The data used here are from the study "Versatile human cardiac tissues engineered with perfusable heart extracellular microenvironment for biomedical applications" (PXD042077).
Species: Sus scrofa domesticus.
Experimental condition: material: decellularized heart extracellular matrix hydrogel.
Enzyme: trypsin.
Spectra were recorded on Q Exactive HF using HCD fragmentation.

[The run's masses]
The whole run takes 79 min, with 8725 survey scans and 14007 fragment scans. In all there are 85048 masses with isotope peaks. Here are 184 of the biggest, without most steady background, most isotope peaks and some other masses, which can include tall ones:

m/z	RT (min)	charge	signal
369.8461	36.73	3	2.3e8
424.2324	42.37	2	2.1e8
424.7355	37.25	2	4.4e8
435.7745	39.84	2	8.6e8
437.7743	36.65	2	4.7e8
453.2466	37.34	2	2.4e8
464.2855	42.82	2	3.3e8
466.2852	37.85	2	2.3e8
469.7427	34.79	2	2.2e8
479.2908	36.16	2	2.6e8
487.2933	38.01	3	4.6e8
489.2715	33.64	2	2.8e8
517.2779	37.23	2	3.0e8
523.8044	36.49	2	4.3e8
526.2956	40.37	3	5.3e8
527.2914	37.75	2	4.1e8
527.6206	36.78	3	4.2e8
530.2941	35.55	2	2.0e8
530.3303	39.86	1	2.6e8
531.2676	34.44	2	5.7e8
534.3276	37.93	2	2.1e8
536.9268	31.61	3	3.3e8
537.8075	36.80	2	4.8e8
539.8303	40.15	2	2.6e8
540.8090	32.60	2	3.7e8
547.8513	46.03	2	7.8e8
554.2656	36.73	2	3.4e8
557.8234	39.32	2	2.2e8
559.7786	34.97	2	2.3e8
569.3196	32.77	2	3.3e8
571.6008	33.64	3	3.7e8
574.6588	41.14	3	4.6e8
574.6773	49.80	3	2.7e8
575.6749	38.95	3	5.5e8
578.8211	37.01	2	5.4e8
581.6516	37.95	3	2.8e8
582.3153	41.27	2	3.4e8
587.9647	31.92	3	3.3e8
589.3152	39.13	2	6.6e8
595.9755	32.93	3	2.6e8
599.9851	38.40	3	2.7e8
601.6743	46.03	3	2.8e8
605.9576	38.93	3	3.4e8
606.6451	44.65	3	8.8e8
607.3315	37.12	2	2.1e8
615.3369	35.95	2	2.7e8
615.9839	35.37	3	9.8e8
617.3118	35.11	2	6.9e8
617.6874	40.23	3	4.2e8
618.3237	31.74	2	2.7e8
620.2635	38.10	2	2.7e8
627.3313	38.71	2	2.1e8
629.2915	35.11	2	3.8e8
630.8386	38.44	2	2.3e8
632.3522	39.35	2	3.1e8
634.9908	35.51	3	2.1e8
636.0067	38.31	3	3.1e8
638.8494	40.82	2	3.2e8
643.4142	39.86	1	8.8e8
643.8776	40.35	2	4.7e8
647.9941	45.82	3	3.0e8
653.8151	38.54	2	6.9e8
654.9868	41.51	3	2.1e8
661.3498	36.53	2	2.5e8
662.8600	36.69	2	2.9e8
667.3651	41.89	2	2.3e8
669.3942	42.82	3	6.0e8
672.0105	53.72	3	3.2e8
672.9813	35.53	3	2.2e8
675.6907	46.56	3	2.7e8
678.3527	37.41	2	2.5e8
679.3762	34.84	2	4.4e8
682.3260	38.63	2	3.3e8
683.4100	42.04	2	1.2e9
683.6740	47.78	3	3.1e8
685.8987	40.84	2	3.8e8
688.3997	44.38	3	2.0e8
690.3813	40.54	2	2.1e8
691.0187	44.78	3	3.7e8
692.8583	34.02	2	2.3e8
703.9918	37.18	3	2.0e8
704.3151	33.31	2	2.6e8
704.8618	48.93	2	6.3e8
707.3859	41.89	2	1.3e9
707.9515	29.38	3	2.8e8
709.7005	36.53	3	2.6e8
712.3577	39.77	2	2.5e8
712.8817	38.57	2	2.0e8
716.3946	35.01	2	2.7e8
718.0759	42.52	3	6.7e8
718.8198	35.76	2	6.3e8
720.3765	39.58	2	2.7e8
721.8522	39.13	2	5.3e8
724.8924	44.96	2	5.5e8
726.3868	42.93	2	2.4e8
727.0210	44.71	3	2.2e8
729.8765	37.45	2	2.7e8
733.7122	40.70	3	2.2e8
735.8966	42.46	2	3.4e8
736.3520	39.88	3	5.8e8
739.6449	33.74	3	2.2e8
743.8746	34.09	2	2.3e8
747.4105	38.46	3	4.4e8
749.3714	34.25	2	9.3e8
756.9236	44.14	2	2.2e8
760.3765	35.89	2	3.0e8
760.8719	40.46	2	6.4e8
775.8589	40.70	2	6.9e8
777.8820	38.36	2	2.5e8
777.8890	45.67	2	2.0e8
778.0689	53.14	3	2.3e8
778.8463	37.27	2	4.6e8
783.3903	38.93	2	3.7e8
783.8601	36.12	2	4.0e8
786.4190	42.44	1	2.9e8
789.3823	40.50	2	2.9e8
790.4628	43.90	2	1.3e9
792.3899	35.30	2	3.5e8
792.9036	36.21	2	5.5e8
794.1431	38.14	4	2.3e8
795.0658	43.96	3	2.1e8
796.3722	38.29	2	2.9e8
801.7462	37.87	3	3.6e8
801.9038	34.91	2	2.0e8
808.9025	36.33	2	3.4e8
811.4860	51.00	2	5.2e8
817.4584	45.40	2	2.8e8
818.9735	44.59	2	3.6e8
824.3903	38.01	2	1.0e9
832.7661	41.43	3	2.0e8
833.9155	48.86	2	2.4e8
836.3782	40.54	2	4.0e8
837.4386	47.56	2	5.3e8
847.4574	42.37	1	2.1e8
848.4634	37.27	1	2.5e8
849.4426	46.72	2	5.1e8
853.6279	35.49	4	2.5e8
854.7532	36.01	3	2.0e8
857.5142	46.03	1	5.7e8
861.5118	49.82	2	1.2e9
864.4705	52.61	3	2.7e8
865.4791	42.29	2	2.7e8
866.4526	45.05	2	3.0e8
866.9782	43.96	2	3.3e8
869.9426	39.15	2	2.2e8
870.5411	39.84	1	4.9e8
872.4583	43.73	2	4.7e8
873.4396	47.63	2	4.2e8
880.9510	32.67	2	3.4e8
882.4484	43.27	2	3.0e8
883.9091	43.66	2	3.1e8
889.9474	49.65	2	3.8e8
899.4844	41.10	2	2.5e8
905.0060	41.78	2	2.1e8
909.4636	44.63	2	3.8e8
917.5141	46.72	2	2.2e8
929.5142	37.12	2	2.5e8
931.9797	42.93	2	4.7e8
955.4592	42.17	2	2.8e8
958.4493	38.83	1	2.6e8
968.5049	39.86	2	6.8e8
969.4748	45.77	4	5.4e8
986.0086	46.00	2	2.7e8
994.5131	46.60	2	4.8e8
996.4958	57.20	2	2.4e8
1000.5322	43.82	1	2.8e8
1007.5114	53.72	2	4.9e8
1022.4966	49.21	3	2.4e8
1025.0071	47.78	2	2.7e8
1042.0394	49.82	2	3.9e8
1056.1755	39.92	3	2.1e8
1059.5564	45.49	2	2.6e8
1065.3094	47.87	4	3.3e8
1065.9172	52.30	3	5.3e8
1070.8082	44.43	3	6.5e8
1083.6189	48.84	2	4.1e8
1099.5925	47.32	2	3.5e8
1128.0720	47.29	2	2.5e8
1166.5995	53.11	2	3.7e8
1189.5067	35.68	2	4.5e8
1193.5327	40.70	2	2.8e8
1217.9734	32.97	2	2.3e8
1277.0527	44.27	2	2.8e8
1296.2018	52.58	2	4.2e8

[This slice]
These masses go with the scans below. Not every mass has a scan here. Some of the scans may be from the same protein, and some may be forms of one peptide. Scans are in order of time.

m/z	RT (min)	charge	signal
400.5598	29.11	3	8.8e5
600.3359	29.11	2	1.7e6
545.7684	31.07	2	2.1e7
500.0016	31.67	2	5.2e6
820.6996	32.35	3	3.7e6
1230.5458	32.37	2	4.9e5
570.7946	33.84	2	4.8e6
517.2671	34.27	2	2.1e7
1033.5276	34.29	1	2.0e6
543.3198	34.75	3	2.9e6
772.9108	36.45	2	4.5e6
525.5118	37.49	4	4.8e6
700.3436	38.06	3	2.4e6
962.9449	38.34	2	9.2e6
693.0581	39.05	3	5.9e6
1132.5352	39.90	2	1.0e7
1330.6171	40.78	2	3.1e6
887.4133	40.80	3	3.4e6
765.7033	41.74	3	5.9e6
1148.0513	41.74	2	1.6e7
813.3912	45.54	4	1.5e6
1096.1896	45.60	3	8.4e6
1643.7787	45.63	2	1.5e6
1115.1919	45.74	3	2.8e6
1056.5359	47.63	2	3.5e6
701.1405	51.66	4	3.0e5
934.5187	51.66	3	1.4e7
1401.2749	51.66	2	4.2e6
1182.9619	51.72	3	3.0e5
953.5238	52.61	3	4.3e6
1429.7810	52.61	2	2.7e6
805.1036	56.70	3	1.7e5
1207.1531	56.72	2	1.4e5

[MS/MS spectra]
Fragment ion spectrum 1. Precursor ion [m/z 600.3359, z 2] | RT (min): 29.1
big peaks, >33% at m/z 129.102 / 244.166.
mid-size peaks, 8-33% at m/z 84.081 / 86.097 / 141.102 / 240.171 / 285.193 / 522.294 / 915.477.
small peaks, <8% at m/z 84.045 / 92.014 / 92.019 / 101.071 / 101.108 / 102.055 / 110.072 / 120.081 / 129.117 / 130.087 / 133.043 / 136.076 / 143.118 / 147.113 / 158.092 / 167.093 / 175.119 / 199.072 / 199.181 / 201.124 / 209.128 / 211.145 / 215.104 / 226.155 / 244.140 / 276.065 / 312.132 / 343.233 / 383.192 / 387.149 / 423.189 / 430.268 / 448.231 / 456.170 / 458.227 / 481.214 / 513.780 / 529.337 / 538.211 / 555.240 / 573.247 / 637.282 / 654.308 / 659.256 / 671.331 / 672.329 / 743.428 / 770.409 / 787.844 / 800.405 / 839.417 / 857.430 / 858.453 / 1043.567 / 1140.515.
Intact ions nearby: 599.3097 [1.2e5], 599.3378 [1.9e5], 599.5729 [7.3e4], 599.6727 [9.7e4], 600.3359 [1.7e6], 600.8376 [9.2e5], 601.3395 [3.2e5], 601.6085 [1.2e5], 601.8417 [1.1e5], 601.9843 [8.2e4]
Putative peptide: [+57.0215]-VKGDVDVSVPK [0.90]
From: AHNAK nucleoprotein (AHNAK, A0ABB5UP96)
Ions assigned:
  84.081 imm(K-17)
  101.108 imm(K)
  129.102 a1
  130.087 y1-17
  147.113 y1
  215.104 int. DV
  226.155 y2-18
  244.166 y2
  285.193 b2
  343.233 y3
  387.149 int. GDVD
  430.268 y4
  513.780 y10-17^2+
  522.294 y10^2+
  529.337 y5
  654.308 b6-17
  671.331 b6
  743.428 y7
  770.409 b7
  839.417 b8-18
  857.430 b8
  858.453 y8
  915.477 y9
  1043.567 y10

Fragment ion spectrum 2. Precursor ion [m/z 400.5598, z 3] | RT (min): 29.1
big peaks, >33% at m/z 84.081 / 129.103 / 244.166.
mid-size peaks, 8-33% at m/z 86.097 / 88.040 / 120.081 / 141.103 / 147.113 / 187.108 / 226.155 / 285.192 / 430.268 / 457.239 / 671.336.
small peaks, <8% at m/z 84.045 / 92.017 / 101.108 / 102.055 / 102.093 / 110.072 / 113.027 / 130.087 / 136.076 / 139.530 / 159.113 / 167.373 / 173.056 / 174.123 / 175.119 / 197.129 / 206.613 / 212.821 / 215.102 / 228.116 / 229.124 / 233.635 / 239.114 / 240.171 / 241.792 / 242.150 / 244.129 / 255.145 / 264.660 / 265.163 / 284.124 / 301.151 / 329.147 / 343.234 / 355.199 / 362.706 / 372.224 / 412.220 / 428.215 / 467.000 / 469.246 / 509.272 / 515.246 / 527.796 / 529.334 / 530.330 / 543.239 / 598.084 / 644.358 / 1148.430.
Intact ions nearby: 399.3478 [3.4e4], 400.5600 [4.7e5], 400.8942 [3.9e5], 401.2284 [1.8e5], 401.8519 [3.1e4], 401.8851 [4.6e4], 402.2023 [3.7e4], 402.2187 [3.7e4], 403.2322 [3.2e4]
The same neutral mass as scan 1, in a different charge state and at about the same time. Shared peaks include that scan's b2, b6, y1, y2, y3, y4 and y5.
Putative peptide: [+57.0215]-VKGDVDVSVPK [0.70] or other [0.30]
From: AHNAK nucleoprotein (AHNAK, A0ABB5UP96), if the peptide is right
Ions assigned:
  84.081 imm(K-17)
  88.040 imm(D)
  101.108 imm(K)
  129.103 a1
  130.087 y1-17
  147.113 y1
  159.113 int. VS-28
  173.056 int. GD
  187.108 int. VS
  197.129 int. VP
  215.102 int. DV
  226.155 y2-18
  229.124 b4^2+
  244.166 y2
  285.192 b2
  301.151 int. KGD
  343.234 y3
  372.224 y7^2+
  430.268 y4
  457.239 b4
  529.334 y5
  644.358 y6
  671.336 b6

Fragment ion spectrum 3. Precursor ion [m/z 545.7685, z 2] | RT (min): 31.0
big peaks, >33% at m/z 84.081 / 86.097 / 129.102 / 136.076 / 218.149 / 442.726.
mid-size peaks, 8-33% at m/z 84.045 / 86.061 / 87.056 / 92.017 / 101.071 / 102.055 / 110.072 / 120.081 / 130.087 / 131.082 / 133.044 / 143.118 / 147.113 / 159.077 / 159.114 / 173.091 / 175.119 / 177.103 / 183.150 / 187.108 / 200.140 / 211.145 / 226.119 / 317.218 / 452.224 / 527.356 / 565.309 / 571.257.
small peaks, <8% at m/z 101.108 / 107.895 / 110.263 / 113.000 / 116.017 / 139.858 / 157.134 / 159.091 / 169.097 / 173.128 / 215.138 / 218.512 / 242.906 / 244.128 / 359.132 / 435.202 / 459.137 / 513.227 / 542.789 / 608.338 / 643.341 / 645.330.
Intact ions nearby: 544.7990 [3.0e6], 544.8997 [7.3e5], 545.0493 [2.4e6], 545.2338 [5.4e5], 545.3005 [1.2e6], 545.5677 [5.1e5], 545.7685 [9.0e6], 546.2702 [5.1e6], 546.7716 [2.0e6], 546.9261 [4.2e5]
Putative peptide: unidentified

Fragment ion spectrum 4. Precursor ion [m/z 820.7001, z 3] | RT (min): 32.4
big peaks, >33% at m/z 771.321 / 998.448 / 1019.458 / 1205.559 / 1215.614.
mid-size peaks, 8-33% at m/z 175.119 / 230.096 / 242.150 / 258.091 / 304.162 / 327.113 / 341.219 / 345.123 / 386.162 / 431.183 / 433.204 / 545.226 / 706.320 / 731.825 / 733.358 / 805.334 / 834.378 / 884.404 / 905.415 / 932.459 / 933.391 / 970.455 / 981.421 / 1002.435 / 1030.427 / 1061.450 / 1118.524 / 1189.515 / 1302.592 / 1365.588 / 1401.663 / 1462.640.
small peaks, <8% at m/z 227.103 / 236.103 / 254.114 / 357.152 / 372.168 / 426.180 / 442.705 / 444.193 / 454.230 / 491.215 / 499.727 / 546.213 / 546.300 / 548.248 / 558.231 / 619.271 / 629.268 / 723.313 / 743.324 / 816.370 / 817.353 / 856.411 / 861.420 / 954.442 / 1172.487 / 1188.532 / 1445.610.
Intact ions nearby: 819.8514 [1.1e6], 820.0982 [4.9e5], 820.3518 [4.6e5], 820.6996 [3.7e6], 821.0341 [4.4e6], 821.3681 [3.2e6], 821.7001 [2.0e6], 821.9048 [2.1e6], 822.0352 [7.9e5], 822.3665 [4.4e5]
Putative peptide: NC[+57.0215]RNPELNPC[+57.0215]SVNAQC[+57.0215]IEER [0.99]
From: Thrombospondin-4 (THBS4, A0A8D1EN72)
Ions assigned:
  175.119 y1
  227.103 int. PE
  230.096 int. PC[+57.0215]-28
  258.091 int. PC[+57.0215]
  304.162 y2
  327.113 int. PC[+57.0215]S-18
  345.123 int. PC[+57.0215]S
  386.162 b6^2+
  431.183 b3
  433.204 y3
  442.705 b7^2+
  444.193 int. PC[+57.0215]SV
  454.230 int. NPEL
  491.215 b8-17^2+
  499.727 b8^2+
  545.226 b4
  558.231 int. PC[+57.0215]SVN
  629.268 int. PC[+57.0215]SVNA
  706.320 y5
  723.313 y12-17^2+
  731.825 y12^2+
  743.324 a6
  771.321 b6
  816.370 y6-18
  817.353 y6-17
  834.378 y6
  856.411 a7
  884.404 b7
  905.415 y7
  970.455 a8
  981.421 b8-17
  998.448 b8
  1002.435 y8-17
  1019.458 y8
  1118.524 y9
  1188.532 y10-17
  1205.559 y10
  1365.588 y11
  1445.610 y12-17
  1462.640 y12

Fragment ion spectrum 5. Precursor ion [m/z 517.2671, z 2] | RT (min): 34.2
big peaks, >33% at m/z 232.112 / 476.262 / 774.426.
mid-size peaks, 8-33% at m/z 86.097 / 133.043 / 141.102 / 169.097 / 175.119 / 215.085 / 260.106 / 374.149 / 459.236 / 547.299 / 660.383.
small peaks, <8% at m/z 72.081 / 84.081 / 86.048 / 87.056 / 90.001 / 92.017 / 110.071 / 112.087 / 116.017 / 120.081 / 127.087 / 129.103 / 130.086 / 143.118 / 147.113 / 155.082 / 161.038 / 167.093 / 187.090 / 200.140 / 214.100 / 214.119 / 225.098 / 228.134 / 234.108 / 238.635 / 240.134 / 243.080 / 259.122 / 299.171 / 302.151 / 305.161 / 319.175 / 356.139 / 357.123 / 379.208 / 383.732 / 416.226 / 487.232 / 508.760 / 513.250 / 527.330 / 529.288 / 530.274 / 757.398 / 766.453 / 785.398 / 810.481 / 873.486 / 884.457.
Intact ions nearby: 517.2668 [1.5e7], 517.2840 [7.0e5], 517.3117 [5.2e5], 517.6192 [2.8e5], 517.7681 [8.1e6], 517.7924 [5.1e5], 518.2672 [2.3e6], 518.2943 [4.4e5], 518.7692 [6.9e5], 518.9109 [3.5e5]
Putative peptide: C[+57.0215]VNLAPGFR [0.99]
From: Thrombospondin-4 (THBS4, A0A8D1EN72)
Ions assigned:
  72.081 imm(V)
  86.097 imm(L/I)
  87.056 imm(N)
  112.087 imm(R-17)
  120.081 imm(F)
  127.087 int. PG-28
  133.043 a1
  141.102 int. AP-28
  155.082 int. PG
  169.097 int. AP
  175.119 y1
  200.140 int. NL-28
  214.119 int. VN
  228.134 int. NL
  232.112 a2
  238.635 y4^2+
  260.106 b2
  299.171 int. NLA
  302.151 int. PGF
  305.161 y2-17
  356.139 b3-18
  357.123 b3-17
  374.149 b3
  379.208 y3
  459.236 y4-17
  476.262 y4
  487.232 b4
  530.274 y5-17
  547.299 y5
  660.383 y6
  757.398 y7-17
  774.426 y7

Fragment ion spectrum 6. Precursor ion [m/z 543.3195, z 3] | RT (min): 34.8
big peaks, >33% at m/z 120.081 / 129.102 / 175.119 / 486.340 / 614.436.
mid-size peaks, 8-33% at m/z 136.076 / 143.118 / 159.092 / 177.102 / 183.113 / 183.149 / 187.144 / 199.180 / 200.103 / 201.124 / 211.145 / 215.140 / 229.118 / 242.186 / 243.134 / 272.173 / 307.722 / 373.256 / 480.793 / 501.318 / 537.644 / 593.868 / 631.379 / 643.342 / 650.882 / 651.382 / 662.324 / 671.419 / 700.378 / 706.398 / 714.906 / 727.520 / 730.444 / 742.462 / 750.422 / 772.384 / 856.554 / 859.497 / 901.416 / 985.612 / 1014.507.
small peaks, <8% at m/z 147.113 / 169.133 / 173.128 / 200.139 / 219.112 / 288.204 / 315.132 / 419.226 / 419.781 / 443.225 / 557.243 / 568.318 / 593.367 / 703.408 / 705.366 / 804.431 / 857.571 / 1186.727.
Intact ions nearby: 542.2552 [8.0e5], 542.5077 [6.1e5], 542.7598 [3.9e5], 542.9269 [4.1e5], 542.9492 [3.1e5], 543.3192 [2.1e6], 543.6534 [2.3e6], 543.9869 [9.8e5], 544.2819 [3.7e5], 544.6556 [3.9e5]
Putative peptide: KAQDSLEELKLVVR [0.99]
From: Thrombospondin-4 (THBS4, A0A8D1EN72)
Ions assigned:
  173.128 int. SL-28
  175.119 y1
  183.113 b2-17
  200.103 int. AQ
  200.139 b2
  201.124 int. SL
  215.140 int. LE-28
  242.186 int. LK
  243.134 int. LE
  307.722 y5^2+
  315.132 int. AQD
  373.256 y3
  419.781 y7-18^2+
  443.225 b4
  486.340 y4
  537.644 p-17^3+
  593.367 y10^2+
  593.868 y10^2+ isotope
  614.436 y5
  643.342 b6
  650.882 y11^2+
  651.382 y11^2+ isotope
  706.398 y12-17^2+
  714.906 y12^2+
  727.520 y6
  750.422 y13^2+
  772.384 b7
  856.554 y7
  901.416 b8
  985.612 y8
  1014.507 b9

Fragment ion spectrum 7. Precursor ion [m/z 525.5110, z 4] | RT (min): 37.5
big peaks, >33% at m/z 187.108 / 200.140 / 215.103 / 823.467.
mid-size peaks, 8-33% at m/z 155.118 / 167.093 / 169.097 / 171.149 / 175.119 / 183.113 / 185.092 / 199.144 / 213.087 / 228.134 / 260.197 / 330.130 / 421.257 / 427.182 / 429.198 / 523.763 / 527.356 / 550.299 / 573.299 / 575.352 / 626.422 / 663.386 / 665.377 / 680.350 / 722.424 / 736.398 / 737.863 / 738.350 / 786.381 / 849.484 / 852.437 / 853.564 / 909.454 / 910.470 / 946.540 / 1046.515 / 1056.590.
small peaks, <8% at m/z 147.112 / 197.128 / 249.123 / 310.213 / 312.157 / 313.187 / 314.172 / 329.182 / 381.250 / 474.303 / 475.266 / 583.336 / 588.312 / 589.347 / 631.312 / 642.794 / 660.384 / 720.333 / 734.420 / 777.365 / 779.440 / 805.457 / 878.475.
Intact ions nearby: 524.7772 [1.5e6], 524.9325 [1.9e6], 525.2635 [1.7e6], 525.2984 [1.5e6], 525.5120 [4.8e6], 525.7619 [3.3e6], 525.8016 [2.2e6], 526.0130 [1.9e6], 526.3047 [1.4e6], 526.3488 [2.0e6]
Putative peptide: VDVDVPDVDVH[+57.0215]GPDWHLK [0.25] or VDVDVPDVDVHGPD[+57.0215]WHLK [0.25] or VDVDVPDVDVHGPDWH[+57.0215]LK [0.20] or other [0.30]
From: AHNAK nucleoprotein (AHNAK, A0ABB5UP96), if the peptide is right
Ions assigned, assuming the first:
  147.112 y1
  187.108 a2
  215.103 b2
  260.197 y2
  312.157 int. DVP
  314.172 b3
  330.130 int. DVD
  427.182 int. DVPD
  429.198 b4
  523.763 y8^2+
  573.299 y9^2+
  583.336 y4
  680.350 y11^2+
  720.333 int. PDVDVH[+57.0215]
  737.863 y12^2+
  786.381 y13^2+
  852.437 y7
  1046.515 y8

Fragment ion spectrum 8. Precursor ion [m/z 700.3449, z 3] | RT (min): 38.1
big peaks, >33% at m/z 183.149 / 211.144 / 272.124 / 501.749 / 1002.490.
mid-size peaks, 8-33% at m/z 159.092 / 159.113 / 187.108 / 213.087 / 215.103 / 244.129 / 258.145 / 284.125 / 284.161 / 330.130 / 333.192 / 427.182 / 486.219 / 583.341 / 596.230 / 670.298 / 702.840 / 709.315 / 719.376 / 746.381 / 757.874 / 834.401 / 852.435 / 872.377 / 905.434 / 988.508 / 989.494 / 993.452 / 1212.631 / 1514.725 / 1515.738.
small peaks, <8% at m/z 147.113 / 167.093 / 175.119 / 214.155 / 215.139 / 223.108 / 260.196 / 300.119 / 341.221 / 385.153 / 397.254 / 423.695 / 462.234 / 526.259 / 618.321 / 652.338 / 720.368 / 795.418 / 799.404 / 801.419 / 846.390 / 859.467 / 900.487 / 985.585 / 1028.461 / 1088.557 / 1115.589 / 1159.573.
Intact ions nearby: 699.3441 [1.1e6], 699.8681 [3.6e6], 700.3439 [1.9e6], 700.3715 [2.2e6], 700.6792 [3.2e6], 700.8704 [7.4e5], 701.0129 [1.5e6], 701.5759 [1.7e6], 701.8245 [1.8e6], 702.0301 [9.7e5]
Putative peptide: [+57.0215]-VDVDVPDVDVHGPDWHLK [0.70] or other [0.30]
From: AHNAK nucleoprotein (AHNAK, A0ABB5UP96), if the peptide is right
Ions assigned:
  147.113 y1
  159.092 imm(W)
  244.129 a2
  260.196 y2
  272.124 b2
  330.130 int. DVD
  397.254 y3
  427.182 int. DVPD
  486.219 b4
  583.341 y4
  757.874 y13^2+
  795.418 y6
  852.435 y7
  989.494 y8
  993.452 b9-18
  1088.557 y9
  1514.725 y13
  1515.738 y13 isotope

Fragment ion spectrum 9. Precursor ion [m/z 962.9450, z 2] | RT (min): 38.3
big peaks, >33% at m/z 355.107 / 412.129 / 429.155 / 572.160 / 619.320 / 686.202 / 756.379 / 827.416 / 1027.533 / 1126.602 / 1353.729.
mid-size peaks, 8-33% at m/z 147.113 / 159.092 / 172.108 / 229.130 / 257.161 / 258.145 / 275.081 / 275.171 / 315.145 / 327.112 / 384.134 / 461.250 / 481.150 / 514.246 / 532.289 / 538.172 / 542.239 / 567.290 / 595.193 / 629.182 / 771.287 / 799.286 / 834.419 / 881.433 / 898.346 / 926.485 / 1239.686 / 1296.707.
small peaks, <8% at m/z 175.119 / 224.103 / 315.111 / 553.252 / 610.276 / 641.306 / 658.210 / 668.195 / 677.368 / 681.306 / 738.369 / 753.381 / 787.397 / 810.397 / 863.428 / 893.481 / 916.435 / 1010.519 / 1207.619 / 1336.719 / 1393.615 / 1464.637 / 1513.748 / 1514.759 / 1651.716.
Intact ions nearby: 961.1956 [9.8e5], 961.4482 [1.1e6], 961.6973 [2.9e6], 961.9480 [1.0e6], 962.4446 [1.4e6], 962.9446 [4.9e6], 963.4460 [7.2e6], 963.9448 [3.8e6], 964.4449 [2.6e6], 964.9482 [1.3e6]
Putative peptide: no confident match

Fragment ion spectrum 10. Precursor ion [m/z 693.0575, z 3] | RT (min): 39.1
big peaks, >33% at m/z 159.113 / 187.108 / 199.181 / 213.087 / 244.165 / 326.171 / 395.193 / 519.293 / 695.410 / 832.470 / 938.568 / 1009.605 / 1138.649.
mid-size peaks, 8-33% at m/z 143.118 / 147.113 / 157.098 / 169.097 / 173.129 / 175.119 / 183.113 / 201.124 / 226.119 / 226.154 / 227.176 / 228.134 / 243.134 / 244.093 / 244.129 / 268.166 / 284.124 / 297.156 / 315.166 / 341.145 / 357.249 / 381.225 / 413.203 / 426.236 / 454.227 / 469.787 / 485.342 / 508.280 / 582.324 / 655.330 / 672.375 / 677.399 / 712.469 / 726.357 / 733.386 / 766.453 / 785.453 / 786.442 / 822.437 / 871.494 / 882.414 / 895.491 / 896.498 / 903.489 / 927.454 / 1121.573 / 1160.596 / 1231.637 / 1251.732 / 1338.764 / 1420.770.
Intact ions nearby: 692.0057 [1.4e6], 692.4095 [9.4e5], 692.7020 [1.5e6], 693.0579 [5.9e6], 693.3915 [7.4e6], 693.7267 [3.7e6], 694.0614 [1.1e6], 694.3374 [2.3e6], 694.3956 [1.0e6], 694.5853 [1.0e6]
Putative peptide: VSVGAPDLSLEAPEGGIKLPK [0.99]
From: AHNAK nucleoprotein (AHNAK, A0ABB5UP96)
Ions assigned:
  147.113 y1
  159.113 a2
  169.097 b2-18
  187.108 b2
  226.119 int. GAP
  226.154 y2-18
  228.134 int. VGA
  244.093 int. EGG
  244.129 int. SVG
  244.165 y2
  268.166 b3-18
  284.124 int. APD
  315.166 int. SVGA
  326.171 int. PDL
  341.145 int. GAPD
  357.249 y3
  413.203 int. PDLS
  454.227 int. PEGGI
  469.787 y9^2+
  485.342 y4
  582.324 int. PEGGIK
  655.330 int. PDLSLE
  712.469 y7
  832.470 y16^2+
  896.498 y18^2+
  938.568 y9
  1009.605 y10
  1138.649 y11
  1251.732 y12
  1338.764 y13

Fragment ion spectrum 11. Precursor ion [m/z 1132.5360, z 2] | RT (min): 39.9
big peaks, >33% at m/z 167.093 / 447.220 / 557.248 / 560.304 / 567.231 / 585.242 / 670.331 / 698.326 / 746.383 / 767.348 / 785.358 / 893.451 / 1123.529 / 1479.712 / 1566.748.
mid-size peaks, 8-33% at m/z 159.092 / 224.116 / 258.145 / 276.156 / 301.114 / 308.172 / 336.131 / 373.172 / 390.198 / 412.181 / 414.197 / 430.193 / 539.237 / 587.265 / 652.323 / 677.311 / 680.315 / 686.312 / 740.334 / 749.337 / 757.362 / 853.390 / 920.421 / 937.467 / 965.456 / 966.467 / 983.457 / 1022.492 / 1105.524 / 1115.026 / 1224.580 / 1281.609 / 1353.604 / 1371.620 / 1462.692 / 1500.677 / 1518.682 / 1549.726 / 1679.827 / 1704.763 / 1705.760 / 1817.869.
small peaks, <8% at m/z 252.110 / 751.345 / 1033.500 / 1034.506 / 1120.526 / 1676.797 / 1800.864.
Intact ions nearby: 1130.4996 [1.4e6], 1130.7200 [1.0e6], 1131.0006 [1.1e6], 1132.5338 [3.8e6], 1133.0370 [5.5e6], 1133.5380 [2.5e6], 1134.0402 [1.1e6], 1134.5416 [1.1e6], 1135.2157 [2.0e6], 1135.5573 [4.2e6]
Putative peptide: no confident match

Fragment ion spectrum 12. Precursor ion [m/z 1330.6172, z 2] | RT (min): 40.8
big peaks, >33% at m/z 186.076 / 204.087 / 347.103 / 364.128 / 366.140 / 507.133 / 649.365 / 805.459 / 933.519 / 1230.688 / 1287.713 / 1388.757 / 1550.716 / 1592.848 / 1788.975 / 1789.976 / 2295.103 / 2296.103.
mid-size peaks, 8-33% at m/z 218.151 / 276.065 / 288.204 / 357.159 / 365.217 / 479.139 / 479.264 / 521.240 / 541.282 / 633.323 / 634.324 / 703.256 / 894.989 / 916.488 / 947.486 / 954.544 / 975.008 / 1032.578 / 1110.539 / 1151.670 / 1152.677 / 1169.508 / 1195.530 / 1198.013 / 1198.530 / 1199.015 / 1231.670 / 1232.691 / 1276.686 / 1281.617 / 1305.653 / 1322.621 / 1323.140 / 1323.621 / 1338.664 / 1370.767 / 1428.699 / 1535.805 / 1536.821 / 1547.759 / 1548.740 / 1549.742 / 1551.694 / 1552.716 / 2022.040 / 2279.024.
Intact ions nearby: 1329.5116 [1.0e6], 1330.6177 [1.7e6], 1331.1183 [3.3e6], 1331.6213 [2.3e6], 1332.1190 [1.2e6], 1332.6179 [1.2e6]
Putative peptide: C[+57.0215]DAC[+57.0215]PVGFTGPTVQGVGINFAK with O-linked sugar of composition HexNAc1Hex1 (+365.132 Da); the site is not settled [0.90]
From: Thrombospondin-4 (THBS4, A0A8D1EN72)
Ions assigned:
  186.076 HexNAc-H2O oxonium
  204.087 HexNAc oxonium
  218.151 y2
  276.065 b2
  347.103 b3
  357.159 int. C[+57.0215]PV
  365.217 y3
  366.140 HexHexNAc oxonium
  479.139 a4
  479.264 y4
  507.133 b4
  649.365 y6
  703.256 b6
  805.459 y8
  894.989 y18^2+
  916.488 y9-17
  933.519 y9
  975.008 y19^2+
  1032.578 y10
  1230.688 y12
  1287.713 y13
  1388.757 y14
  1535.805 y15
  1536.821 y15 isotope
  1592.848 y16
  1788.975 y18
  1789.976 y18 isotope
  2295.103 Y0
  2296.103 Y0 isotope

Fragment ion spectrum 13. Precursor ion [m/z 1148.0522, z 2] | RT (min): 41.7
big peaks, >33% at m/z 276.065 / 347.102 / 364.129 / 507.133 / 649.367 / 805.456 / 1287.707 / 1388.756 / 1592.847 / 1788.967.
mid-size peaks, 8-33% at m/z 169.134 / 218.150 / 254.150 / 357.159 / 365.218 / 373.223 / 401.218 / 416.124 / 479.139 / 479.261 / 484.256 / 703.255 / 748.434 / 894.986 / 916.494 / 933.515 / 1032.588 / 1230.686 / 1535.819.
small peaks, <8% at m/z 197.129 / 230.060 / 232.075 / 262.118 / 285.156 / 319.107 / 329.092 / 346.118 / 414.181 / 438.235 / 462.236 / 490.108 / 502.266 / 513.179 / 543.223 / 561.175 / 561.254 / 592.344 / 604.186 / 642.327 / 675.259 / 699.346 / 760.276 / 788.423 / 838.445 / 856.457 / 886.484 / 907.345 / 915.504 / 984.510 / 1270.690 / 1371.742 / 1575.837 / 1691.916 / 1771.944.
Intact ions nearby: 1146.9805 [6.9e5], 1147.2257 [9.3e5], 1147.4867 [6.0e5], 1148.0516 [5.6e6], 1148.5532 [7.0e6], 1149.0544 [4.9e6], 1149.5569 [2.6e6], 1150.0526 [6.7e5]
Putative peptide: C[+57.0215]DAC[+57.0215]PVGFTGPTVQGVGINFAK [0.99]
From: Thrombospondin-4 (THBS4, A0A8D1EN72)
Ions assigned:
  169.134 int. PV-28
  197.129 int. PV
  218.150 y2
  232.075 int. AC[+57.0215]
  254.150 int. PVG
  262.118 int. NF
  276.065 b2
  285.156 int. VQG
  319.107 a3
  329.092 b3-18
  347.102 b3
  357.159 int. C[+57.0215]PV
  365.218 y3
  401.218 int. PVGF
  414.181 int. C[+57.0215]PVG
  462.236 y4-17
  479.139 a4
  479.261 y4
  502.266 int. PVGFT
  507.133 b4
  592.344 y5
  604.186 b5
  649.367 y6
  675.259 a6
  703.255 b6
  748.434 y7
  760.276 b7
  788.423 y8-17
  805.456 y8
  894.986 y18^2+
  907.345 b8
  916.494 y9-17
  933.515 y9
  1032.588 y10
  1230.686 y12
  1270.690 y13-17
  1287.707 y13
  1388.756 y14
  1535.819 y15
  1592.847 y16
  1691.916 y17
  1771.944 y18-17
  1788.967 y18

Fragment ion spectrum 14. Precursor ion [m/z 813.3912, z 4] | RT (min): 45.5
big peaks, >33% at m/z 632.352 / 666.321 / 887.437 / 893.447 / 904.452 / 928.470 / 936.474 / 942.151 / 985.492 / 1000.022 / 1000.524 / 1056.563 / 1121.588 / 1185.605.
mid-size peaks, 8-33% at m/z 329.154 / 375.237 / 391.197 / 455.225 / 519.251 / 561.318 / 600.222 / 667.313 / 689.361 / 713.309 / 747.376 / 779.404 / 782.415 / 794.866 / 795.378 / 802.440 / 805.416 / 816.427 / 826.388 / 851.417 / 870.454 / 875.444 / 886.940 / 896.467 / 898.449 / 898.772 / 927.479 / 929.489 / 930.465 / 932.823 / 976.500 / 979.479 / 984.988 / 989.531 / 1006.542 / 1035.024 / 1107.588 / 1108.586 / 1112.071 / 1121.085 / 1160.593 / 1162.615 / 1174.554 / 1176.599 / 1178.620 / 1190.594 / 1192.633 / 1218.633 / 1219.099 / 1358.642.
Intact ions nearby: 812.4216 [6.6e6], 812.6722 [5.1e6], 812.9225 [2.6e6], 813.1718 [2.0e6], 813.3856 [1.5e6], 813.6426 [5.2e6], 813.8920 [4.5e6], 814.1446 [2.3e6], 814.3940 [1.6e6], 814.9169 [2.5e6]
Putative peptide: none found
Some peaks fit a peptide that may have been co-isolated: DGRPLKDGPNIQTSFLDNVATLNIFQTDR [z=4] - b3 329.154, y3 391.197, y4 519.251, y5 666.321, y6 779.404, b7 782.415, y7 893.447, y10 1178.620

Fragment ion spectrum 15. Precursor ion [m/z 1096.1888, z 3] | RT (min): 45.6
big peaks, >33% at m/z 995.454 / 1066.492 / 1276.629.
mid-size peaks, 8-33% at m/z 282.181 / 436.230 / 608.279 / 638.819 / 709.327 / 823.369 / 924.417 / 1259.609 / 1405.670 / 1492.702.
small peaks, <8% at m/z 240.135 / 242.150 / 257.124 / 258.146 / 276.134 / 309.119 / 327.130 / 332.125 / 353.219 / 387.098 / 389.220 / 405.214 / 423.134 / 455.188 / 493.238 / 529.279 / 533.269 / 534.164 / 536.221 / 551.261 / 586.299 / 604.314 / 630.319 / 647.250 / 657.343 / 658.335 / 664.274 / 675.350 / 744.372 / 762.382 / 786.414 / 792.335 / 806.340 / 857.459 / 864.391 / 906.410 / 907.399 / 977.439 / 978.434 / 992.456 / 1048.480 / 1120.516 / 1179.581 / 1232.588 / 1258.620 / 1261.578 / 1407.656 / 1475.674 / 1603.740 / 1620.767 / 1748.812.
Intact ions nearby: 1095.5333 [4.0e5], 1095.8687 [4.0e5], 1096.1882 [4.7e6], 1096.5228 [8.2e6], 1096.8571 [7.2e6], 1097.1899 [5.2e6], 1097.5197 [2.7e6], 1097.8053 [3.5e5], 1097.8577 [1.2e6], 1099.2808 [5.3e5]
Putative peptide: GSLFQAASLQDC[+57.0215]FLQQSEPLAATNTGDFNR [0.99]
From: Thrombospondin-4 (THBS4, A0A8D1EN72)
Ions assigned:
  240.135 b3-18
  242.150 int. LQ
  257.124 int. QQ
  258.146 b3
  276.134 y4^2+
  282.181 int. PLA
  353.219 int. PLAA
  389.220 int. LFQ
  405.214 b4
  423.134 int. DC[+57.0215]F
  436.230 y3
  533.269 b5
  536.221 int. DC[+57.0215]FL
  551.261 y4
  586.299 b6-18
  604.314 b6
  608.279 y5
  638.819 y12^2+
  657.343 b7-18
  675.350 b7
  709.327 y6
  744.372 b8-18
  762.382 b8
  806.340 y7-17
  823.369 y7
  857.459 b9-18
  906.410 y8-18
  907.399 y8-17
  924.417 y8
  977.439 y9-18
  978.434 y9-17
  995.454 y9
  1048.480 y10-18
  1066.492 y10
  1179.581 y11
  1258.620 y12-18
  1259.609 y12-17
  1276.629 y12
  1405.670 y13
  1475.674 y14-17
  1492.702 y14
  1603.740 y15-17
  1620.767 y15
  1748.812 y16

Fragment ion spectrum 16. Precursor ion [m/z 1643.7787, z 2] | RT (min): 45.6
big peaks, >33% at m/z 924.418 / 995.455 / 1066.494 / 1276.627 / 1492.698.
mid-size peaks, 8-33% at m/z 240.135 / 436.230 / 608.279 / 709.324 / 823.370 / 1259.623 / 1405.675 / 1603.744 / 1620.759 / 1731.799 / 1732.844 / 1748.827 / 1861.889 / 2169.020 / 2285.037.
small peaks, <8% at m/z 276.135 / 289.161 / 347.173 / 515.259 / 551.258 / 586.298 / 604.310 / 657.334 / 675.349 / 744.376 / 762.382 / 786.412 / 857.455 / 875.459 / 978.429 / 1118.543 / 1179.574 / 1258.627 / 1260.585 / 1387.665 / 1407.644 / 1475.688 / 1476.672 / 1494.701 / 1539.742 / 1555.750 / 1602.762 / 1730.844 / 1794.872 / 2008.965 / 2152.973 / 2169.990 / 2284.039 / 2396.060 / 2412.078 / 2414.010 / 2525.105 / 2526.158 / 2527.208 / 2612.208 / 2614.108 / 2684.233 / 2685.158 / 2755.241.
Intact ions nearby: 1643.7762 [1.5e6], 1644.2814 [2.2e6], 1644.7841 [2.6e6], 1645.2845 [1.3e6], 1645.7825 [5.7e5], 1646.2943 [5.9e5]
The same neutral mass as scan 15, in a different charge state and at about the same time. The peaks in common include that scan's y9, y10, y11, y12, y13, y14, y15 and y16.
Putative peptide: GSLFQAASLQDC[+57.0215]FLQQSEPLAATNTGDFNR [0.99]
From: Thrombospondin-4 (THBS4, A0A8D1EN72)
Ions assigned:
  240.135 b3-18
  276.135 int. FQ
  289.161 y2
  347.173 int. FQA
  436.230 y3
  515.259 b5-18
  551.258 y4
  586.298 b6-18
  604.310 b6
  608.279 y5
  657.334 b7-18
  675.349 b7
  709.324 y6
  744.376 b8-18
  762.382 b8
  823.370 y7
  857.455 b9-18
  875.459 b9
  924.418 y8
  978.429 y9-17
  995.455 y9
  1066.494 y10
  1118.543 b11
  1179.574 y11
  1258.627 y12-18
  1259.623 y12-17
  1260.585 b12-18
  1276.627 y12
  1387.665 y13-18
  1405.675 y13
  1407.644 b13-18
  1475.688 y14-17
  1492.698 y14
  1602.762 y15-18
  1603.744 y15-17
  1620.759 y15
  1731.799 y16-17
  1748.827 y16
  1794.872 b16
  1861.889 y17
  2008.965 y18
  2169.020 y19
  2284.039 y20
  2285.037 y20 isotope
  2412.078 y21
  2612.208 y23

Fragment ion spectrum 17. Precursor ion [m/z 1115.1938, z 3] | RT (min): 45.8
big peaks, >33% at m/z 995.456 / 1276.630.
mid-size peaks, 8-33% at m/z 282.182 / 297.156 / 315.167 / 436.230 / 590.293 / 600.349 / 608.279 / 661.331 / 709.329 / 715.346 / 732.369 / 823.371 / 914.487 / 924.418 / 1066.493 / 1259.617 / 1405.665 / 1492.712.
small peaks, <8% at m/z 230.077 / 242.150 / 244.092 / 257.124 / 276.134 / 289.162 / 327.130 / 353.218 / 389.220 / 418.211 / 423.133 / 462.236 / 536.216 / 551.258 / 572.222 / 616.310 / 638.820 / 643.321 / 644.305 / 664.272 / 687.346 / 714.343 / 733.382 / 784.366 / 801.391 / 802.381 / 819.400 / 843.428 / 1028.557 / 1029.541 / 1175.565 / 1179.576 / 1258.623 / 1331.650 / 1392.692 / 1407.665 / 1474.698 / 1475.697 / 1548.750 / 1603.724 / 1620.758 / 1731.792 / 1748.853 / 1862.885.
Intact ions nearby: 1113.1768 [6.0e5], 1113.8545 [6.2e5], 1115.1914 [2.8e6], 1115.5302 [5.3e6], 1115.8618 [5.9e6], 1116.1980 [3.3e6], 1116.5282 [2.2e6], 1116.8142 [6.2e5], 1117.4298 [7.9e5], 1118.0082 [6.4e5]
Putative peptide: [+57.0215]-GSLFQAASLQDC[+57.0215]FLQQSEPLAATNTGDFNR [0.45] or other [0.55]
From: Thrombospondin-4 (THBS4, A0A8D1EN72), if the peptide is right
Ions assigned:
  242.150 int. LQ
  244.092 int. QD
  257.124 int. QQ
  276.134 y4^2+
  282.182 int. PLA
  289.162 y2
  297.156 b3-18
  315.167 b3
  353.218 int. PLAA
  389.220 int. LFQ
  418.211 int. FQAA
  423.133 int. DC[+57.0215]F
  436.230 y3
  462.236 b4
  536.216 int. DC[+57.0215]FL
  551.258 y4
  590.293 b5
  608.279 y5
  638.820 y12^2+
  643.321 b6-18
  644.305 b6-17
  661.331 b6
  709.329 y6
  715.346 b7-17
  732.369 b7
  801.391 b8-18
  802.381 b8-17
  819.400 b8
  823.371 y7
  924.418 y8
  995.456 y9
  1066.493 y10
  1175.565 b11
  1179.576 y11
  1258.623 y12-18
  1276.630 y12
  1405.665 y13
  1474.698 y14-18
  1475.697 y14-18 isotope
  1492.712 y14
  1603.724 y15-17
  1620.758 y15
  1731.792 y16-17

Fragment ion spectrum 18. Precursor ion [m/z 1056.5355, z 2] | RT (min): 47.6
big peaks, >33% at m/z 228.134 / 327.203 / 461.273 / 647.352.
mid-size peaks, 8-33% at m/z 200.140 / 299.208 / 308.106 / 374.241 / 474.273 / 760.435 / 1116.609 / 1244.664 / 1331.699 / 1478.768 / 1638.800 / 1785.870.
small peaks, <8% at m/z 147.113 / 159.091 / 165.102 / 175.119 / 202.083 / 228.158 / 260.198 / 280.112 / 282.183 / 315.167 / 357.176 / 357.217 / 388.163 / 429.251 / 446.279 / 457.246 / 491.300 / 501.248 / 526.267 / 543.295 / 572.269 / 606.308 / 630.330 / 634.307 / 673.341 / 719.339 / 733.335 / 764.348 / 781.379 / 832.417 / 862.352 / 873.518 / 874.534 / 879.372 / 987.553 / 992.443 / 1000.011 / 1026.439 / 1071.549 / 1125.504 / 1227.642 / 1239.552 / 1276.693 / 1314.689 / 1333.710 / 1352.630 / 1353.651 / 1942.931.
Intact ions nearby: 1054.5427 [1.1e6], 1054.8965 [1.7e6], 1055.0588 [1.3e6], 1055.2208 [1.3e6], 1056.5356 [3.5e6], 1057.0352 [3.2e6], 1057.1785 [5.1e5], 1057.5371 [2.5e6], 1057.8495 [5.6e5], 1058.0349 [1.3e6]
Putative peptide: [+57.0215]-LGVFC[+57.0215]FSQENIIWSNLK [0.70] or other [0.30]
From: Thrombospondin-4 (THBS4, A0A8D1EN72), if the peptide is right
Ions assigned:
  147.113 y1
  159.091 imm(W)
  200.140 a2
  202.083 int. SN
  228.134 b2
  260.198 y2
  280.112 int. FC[+57.0215]-28
  299.208 a3
  308.106 int. FC[+57.0215]
  315.167 int. SNL
  327.203 b3
  357.176 int. ENI
  357.217 y3-17
  374.241 y3
  388.163 int. WSN
  446.279 a4
  461.273 y4
  474.273 b4
  501.248 int. IWSN
  606.308 a5
  630.330 y5-17
  634.307 b5
  647.352 y5
  760.435 y6
  781.379 b6
  873.518 y7
  1116.609 y9
  1125.504 b9
  1227.642 y10-17
  1239.552 b10
  1244.664 y10
  1331.699 y11
  1352.630 b11
  1478.768 y12
  1638.800 y13
  1785.870 y14

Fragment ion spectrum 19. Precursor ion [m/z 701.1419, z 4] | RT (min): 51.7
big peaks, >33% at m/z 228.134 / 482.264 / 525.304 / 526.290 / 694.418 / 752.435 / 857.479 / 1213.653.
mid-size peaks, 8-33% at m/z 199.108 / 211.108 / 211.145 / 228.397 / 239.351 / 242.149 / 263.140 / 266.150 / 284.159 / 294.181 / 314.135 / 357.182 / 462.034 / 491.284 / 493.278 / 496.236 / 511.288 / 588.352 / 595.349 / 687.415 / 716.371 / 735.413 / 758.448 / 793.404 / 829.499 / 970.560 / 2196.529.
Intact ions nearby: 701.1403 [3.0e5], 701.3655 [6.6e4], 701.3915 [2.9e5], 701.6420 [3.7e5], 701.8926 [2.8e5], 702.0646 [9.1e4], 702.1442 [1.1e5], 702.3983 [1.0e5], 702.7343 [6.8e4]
Putative peptide: LNPSVLQPILSDPTLNELYVISTFK [0.90]
From: Thrombospondin-4 (THBS4, A0A8D1EN72)
Ions assigned:
  199.108 int. PT
  211.108 b2-17
  211.145 int. PI
  228.134 b2
  242.149 int. LQ
  263.140 int. YV
  294.181 y2
  314.135 int. DPT
  482.264 y4
  493.278 b5-18
  511.288 b5
  525.304 int. PSVLQ
  526.290 int. PILSD
  595.349 y5
  694.418 y6
  735.413 b7-17
  752.435 b7
  857.479 y7
  970.560 y8
  1213.653 y10

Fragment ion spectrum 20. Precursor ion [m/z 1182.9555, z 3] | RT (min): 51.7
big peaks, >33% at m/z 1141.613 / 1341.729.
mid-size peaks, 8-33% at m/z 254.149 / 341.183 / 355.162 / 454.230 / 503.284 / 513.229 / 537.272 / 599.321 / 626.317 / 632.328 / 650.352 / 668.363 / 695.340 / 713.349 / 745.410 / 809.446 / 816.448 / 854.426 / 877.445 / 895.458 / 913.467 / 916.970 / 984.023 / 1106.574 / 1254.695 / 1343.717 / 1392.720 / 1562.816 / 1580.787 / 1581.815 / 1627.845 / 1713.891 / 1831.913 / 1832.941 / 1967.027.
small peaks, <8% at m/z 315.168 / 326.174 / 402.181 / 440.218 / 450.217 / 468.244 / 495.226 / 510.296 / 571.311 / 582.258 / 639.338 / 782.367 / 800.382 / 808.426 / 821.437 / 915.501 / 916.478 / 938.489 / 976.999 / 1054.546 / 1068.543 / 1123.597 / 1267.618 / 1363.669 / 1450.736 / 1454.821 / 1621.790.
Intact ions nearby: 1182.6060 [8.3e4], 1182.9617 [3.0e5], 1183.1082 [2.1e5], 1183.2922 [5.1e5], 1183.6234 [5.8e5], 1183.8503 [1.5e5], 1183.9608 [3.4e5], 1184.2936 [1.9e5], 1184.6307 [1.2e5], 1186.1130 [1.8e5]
Putative peptide: GEGAGIDVTLPAGEVTLPGVSGDISLPEVALEGLEGK [0.90]
From: AHNAK nucleoprotein (AHNAK, A0ABB5UP96)
Ions assigned:
  254.149 int. PGV
  315.168 y3-18
  326.174 int. PEV
  341.183 int. PGVS
  355.162 int. PAGE
  454.230 int. PAGEV
  503.284 y5
  510.296 int. PEVAL
  513.229 int. PGVSGD
  571.311 y11^2+
  582.258 b7-18
  632.328 y6
  639.338 int. PEVALE
  745.410 y7
  782.367 b9-18
  800.382 b9
  816.448 y8
  895.458 b10-18
  913.467 b10
  984.023 y20^2+
  1123.597 y11-18
  1141.613 y11
  1254.695 y12
  1267.618 b14
  1341.729 y13
  1454.821 y14
  1562.816 b17-18
  1713.891 y17
  1967.027 y20

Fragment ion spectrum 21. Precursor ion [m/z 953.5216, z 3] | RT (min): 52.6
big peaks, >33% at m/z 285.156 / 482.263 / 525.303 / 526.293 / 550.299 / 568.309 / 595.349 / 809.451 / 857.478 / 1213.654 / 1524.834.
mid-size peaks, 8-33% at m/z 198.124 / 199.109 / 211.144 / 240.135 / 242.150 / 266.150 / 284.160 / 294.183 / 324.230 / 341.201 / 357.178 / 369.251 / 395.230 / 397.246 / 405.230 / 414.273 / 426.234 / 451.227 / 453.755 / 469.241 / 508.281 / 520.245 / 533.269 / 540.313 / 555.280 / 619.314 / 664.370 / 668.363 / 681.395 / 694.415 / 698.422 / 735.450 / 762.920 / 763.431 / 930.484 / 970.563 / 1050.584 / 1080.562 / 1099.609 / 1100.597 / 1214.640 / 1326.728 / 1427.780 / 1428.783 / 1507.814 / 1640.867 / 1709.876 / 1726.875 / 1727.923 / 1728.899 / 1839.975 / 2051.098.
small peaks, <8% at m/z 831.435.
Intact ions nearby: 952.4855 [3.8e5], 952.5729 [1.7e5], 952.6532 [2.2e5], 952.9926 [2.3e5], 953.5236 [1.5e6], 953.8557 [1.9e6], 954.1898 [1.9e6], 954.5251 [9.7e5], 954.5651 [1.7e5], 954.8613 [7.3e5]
Relative to scan 19, the neutral mass is about 57.00 Da heavier. Recurring here: that scan's y2, y4, y5, y6, y7, y8 and y10. Shifted by that mass: that scan's b7 to 809.451.
Putative peptide: [+57.0215]-LNPSVLQPILSDPTLNELYVISTFK [0.70] or other [0.30]
From: Thrombospondin-4 (THBS4, A0A8D1EN72), if the peptide is right
Ions assigned:
  199.109 int. PT
  211.144 int. PI
  242.150 int. LQ
  266.150 int. PSV-18
  284.160 int. PSV
  285.156 b2
  294.183 y2
  324.230 int. PIL
  357.178 int. LNE
  395.230 y3
  397.246 int. PSVL
  426.234 int. PTLN
  451.227 b4-18
  469.241 b4
  482.263 y4
  520.245 int. NELY
  525.303 int. PSVLQ
  540.313 a5
  555.280 int. PTLNE
  568.309 b5
  595.349 y5
  664.370 b6-17
  668.363 int. PTLNEL
  681.395 b6
  694.415 y6
  762.920 y13^2+
  809.451 b7
  857.478 y7
  970.563 y8
  1099.609 y9
  1213.654 y10
  1326.728 y11
  1427.780 y12
  1428.783 y12 isotope
  1507.814 y13-17
  1524.834 y13
  1709.876 y15-17
  1726.875 y15
  1839.975 y16

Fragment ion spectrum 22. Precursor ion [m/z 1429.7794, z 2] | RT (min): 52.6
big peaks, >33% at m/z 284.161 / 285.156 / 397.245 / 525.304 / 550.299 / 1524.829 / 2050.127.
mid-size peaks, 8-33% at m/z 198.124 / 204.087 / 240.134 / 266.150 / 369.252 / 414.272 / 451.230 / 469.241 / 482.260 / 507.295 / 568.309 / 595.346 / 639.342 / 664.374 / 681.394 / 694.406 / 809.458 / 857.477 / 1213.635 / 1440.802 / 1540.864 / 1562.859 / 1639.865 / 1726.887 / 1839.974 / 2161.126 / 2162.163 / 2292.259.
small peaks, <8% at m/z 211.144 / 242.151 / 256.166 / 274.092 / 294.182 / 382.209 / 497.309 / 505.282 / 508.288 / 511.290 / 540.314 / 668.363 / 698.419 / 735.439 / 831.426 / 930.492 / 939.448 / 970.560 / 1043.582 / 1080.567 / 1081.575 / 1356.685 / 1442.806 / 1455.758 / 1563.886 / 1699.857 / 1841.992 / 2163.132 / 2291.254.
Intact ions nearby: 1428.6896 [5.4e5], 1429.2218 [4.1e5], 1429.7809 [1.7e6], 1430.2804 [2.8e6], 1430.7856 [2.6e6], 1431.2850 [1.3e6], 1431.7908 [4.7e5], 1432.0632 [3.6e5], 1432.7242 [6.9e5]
Against scan 19, the neutral mass is about 57.01 Da heavier. Shared peaks include scan 19's y2, y4, y5, y6, y7, y8 and y10. Shifted by that mass: scan 19's b7 to 809.458.
Putative peptide: [+57.0215]-LNPSVLQPILSDPTLNELYVISTFK [0.70] or other [0.30]
From: Thrombospondin-4 (THBS4, A0A8D1EN72), if the peptide is right
Ions assigned:
  211.144 int. PI
  242.151 int. LQ
  266.150 int. PSV-18
  284.161 int. PSV
  285.156 b2
  294.182 y2
  382.209 b3
  397.245 int. PSVL
  451.230 b4-18
  469.241 b4
  482.260 y4
  525.304 int. PSVLQ
  540.314 a5
  550.299 b5-18
  568.309 b5
  595.346 y5
  664.374 b6-17
  668.363 int. PTLNEL
  681.394 b6
  694.406 y6
  809.458 b7
  857.477 y7
  970.560 y8
  1213.635 y10
  1524.829 y13
  1639.865 y14
  1726.887 y15
  1839.974 y16
  2050.127 y18
  2161.126 y19-17
  2291.254 y20
  2292.259 y20 isotope

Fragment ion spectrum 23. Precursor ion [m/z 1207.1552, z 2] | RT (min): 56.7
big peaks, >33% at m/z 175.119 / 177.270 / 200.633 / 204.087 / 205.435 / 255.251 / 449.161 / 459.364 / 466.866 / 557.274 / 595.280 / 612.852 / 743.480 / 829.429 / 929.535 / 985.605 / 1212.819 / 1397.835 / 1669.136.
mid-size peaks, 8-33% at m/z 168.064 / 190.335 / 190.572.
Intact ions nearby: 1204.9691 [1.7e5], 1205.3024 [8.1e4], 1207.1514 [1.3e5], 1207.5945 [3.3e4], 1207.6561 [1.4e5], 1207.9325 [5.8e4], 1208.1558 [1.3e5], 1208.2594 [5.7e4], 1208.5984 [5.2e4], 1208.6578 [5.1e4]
Putative peptide: [-17.0265]-QFLGQMSQLNQLLGEVKDLLR [0.90]
From: Thrombospondin-4 (THBS4, A0A8D1EN72)
Ions assigned:
  175.119 y1
  557.274 b5
  743.480 y6
  929.535 y8
  1397.835 y12

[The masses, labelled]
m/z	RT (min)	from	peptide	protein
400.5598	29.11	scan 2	[+57.0215]-VKGDVDVSVPK (uncertain)	AHNAK, if the peptide is right
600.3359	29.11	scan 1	[+57.0215]-VKGDVDVSVPK	AHNAK
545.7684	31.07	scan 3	no label	-
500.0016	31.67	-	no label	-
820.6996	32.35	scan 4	NC[+57.0215]RNPELNPC[+57.0215]SVNAQC[+57.0215]IEER	THBS4
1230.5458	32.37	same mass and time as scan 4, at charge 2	NC[+57.0215]RNPELNPC[+57.0215]SVNAQC[+57.0215]IEER	THBS4
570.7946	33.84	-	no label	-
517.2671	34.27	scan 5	C[+57.0215]VNLAPGFR	THBS4
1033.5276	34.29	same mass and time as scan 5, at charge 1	C[+57.0215]VNLAPGFR	THBS4
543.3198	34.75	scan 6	KAQDSLEELKLVVR	THBS4
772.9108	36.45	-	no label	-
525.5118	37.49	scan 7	VDVDVPDVDVH[+57.0215]GPDWHLK (only a guess)	AHNAK, if the peptide is right
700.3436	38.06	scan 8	[+57.0215]-VDVDVPDVDVHGPDWHLK (uncertain)	AHNAK, if the peptide is right
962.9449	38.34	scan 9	no label	-
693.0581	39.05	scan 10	VSVGAPDLSLEAPEGGIKLPK	AHNAK
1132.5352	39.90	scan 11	no label	-
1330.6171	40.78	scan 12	C[+57.0215]DAC[+57.0215]PVGFTGPTVQGVGINFAK plus O-linked sugar of composition HexNAc1Hex1 (+365.132 Da), site not determined	THBS4
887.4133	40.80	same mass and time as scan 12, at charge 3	C[+57.0215]DAC[+57.0215]PVGFTGPTVQGVGINFAK with O-linked sugar of composition HexNAc1Hex1 (+365.132 Da) (unlocalised)	THBS4
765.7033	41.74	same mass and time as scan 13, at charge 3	C[+57.0215]DAC[+57.0215]PVGFTGPTVQGVGINFAK	THBS4
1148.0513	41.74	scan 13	C[+57.0215]DAC[+57.0215]PVGFTGPTVQGVGINFAK	THBS4
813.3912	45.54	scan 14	no label	-
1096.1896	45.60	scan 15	GSLFQAASLQDC[+57.0215]FLQQSEPLAATNTGDFNR	THBS4
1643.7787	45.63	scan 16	GSLFQAASLQDC[+57.0215]FLQQSEPLAATNTGDFNR	THBS4
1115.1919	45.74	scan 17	[+57.0215]-GSLFQAASLQDC[+57.0215]FLQQSEPLAATNTGDFNR (only a guess)	THBS4, if the peptide is right
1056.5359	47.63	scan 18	[+57.0215]-LGVFC[+57.0215]FSQENIIWSNLK (uncertain)	THBS4, if the peptide is right
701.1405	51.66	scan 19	LNPSVLQPILSDPTLNELYVISTFK	THBS4
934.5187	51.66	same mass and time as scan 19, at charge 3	LNPSVLQPILSDPTLNELYVISTFK	THBS4
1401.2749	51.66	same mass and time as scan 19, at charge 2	LNPSVLQPILSDPTLNELYVISTFK	THBS4
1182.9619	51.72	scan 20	GEGAGIDVTLPAGEVTLPGVSGDISLPEVALEGLEGK	AHNAK
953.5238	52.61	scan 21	[+57.0215]-LNPSVLQPILSDPTLNELYVISTFK (uncertain)	THBS4, if the peptide is right
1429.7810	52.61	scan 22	[+57.0215]-LNPSVLQPILSDPTLNELYVISTFK (uncertain)	THBS4, if the peptide is right
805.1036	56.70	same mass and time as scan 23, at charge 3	[-17.0265]-QFLGQMSQLNQLLGEVKDLLR	THBS4
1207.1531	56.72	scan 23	[-17.0265]-QFLGQMSQLNQLLGEVKDLLR	THBS4

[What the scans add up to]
- Scans 1, 10 and 20: 3 peptides of AHNAK nucleoprotein (AHNAK, A0ABB5UP96). These scans cover residues 446-482, 1208-1218 and 5623-5643 of its 6127 residues. Scans 2, 7 and 8 may belong here too.
- Scans 4, 5, 6, 12, 13, 15, 16, 19 and 23: 7 peptides of Thrombospondin-4 (THBS4, A0A8D1EN72). These scans cover residues 63-87, 200-264, 363-393 and 438-457 of its 976 residues. Scans 17, 18, 21 and 22 may belong here too.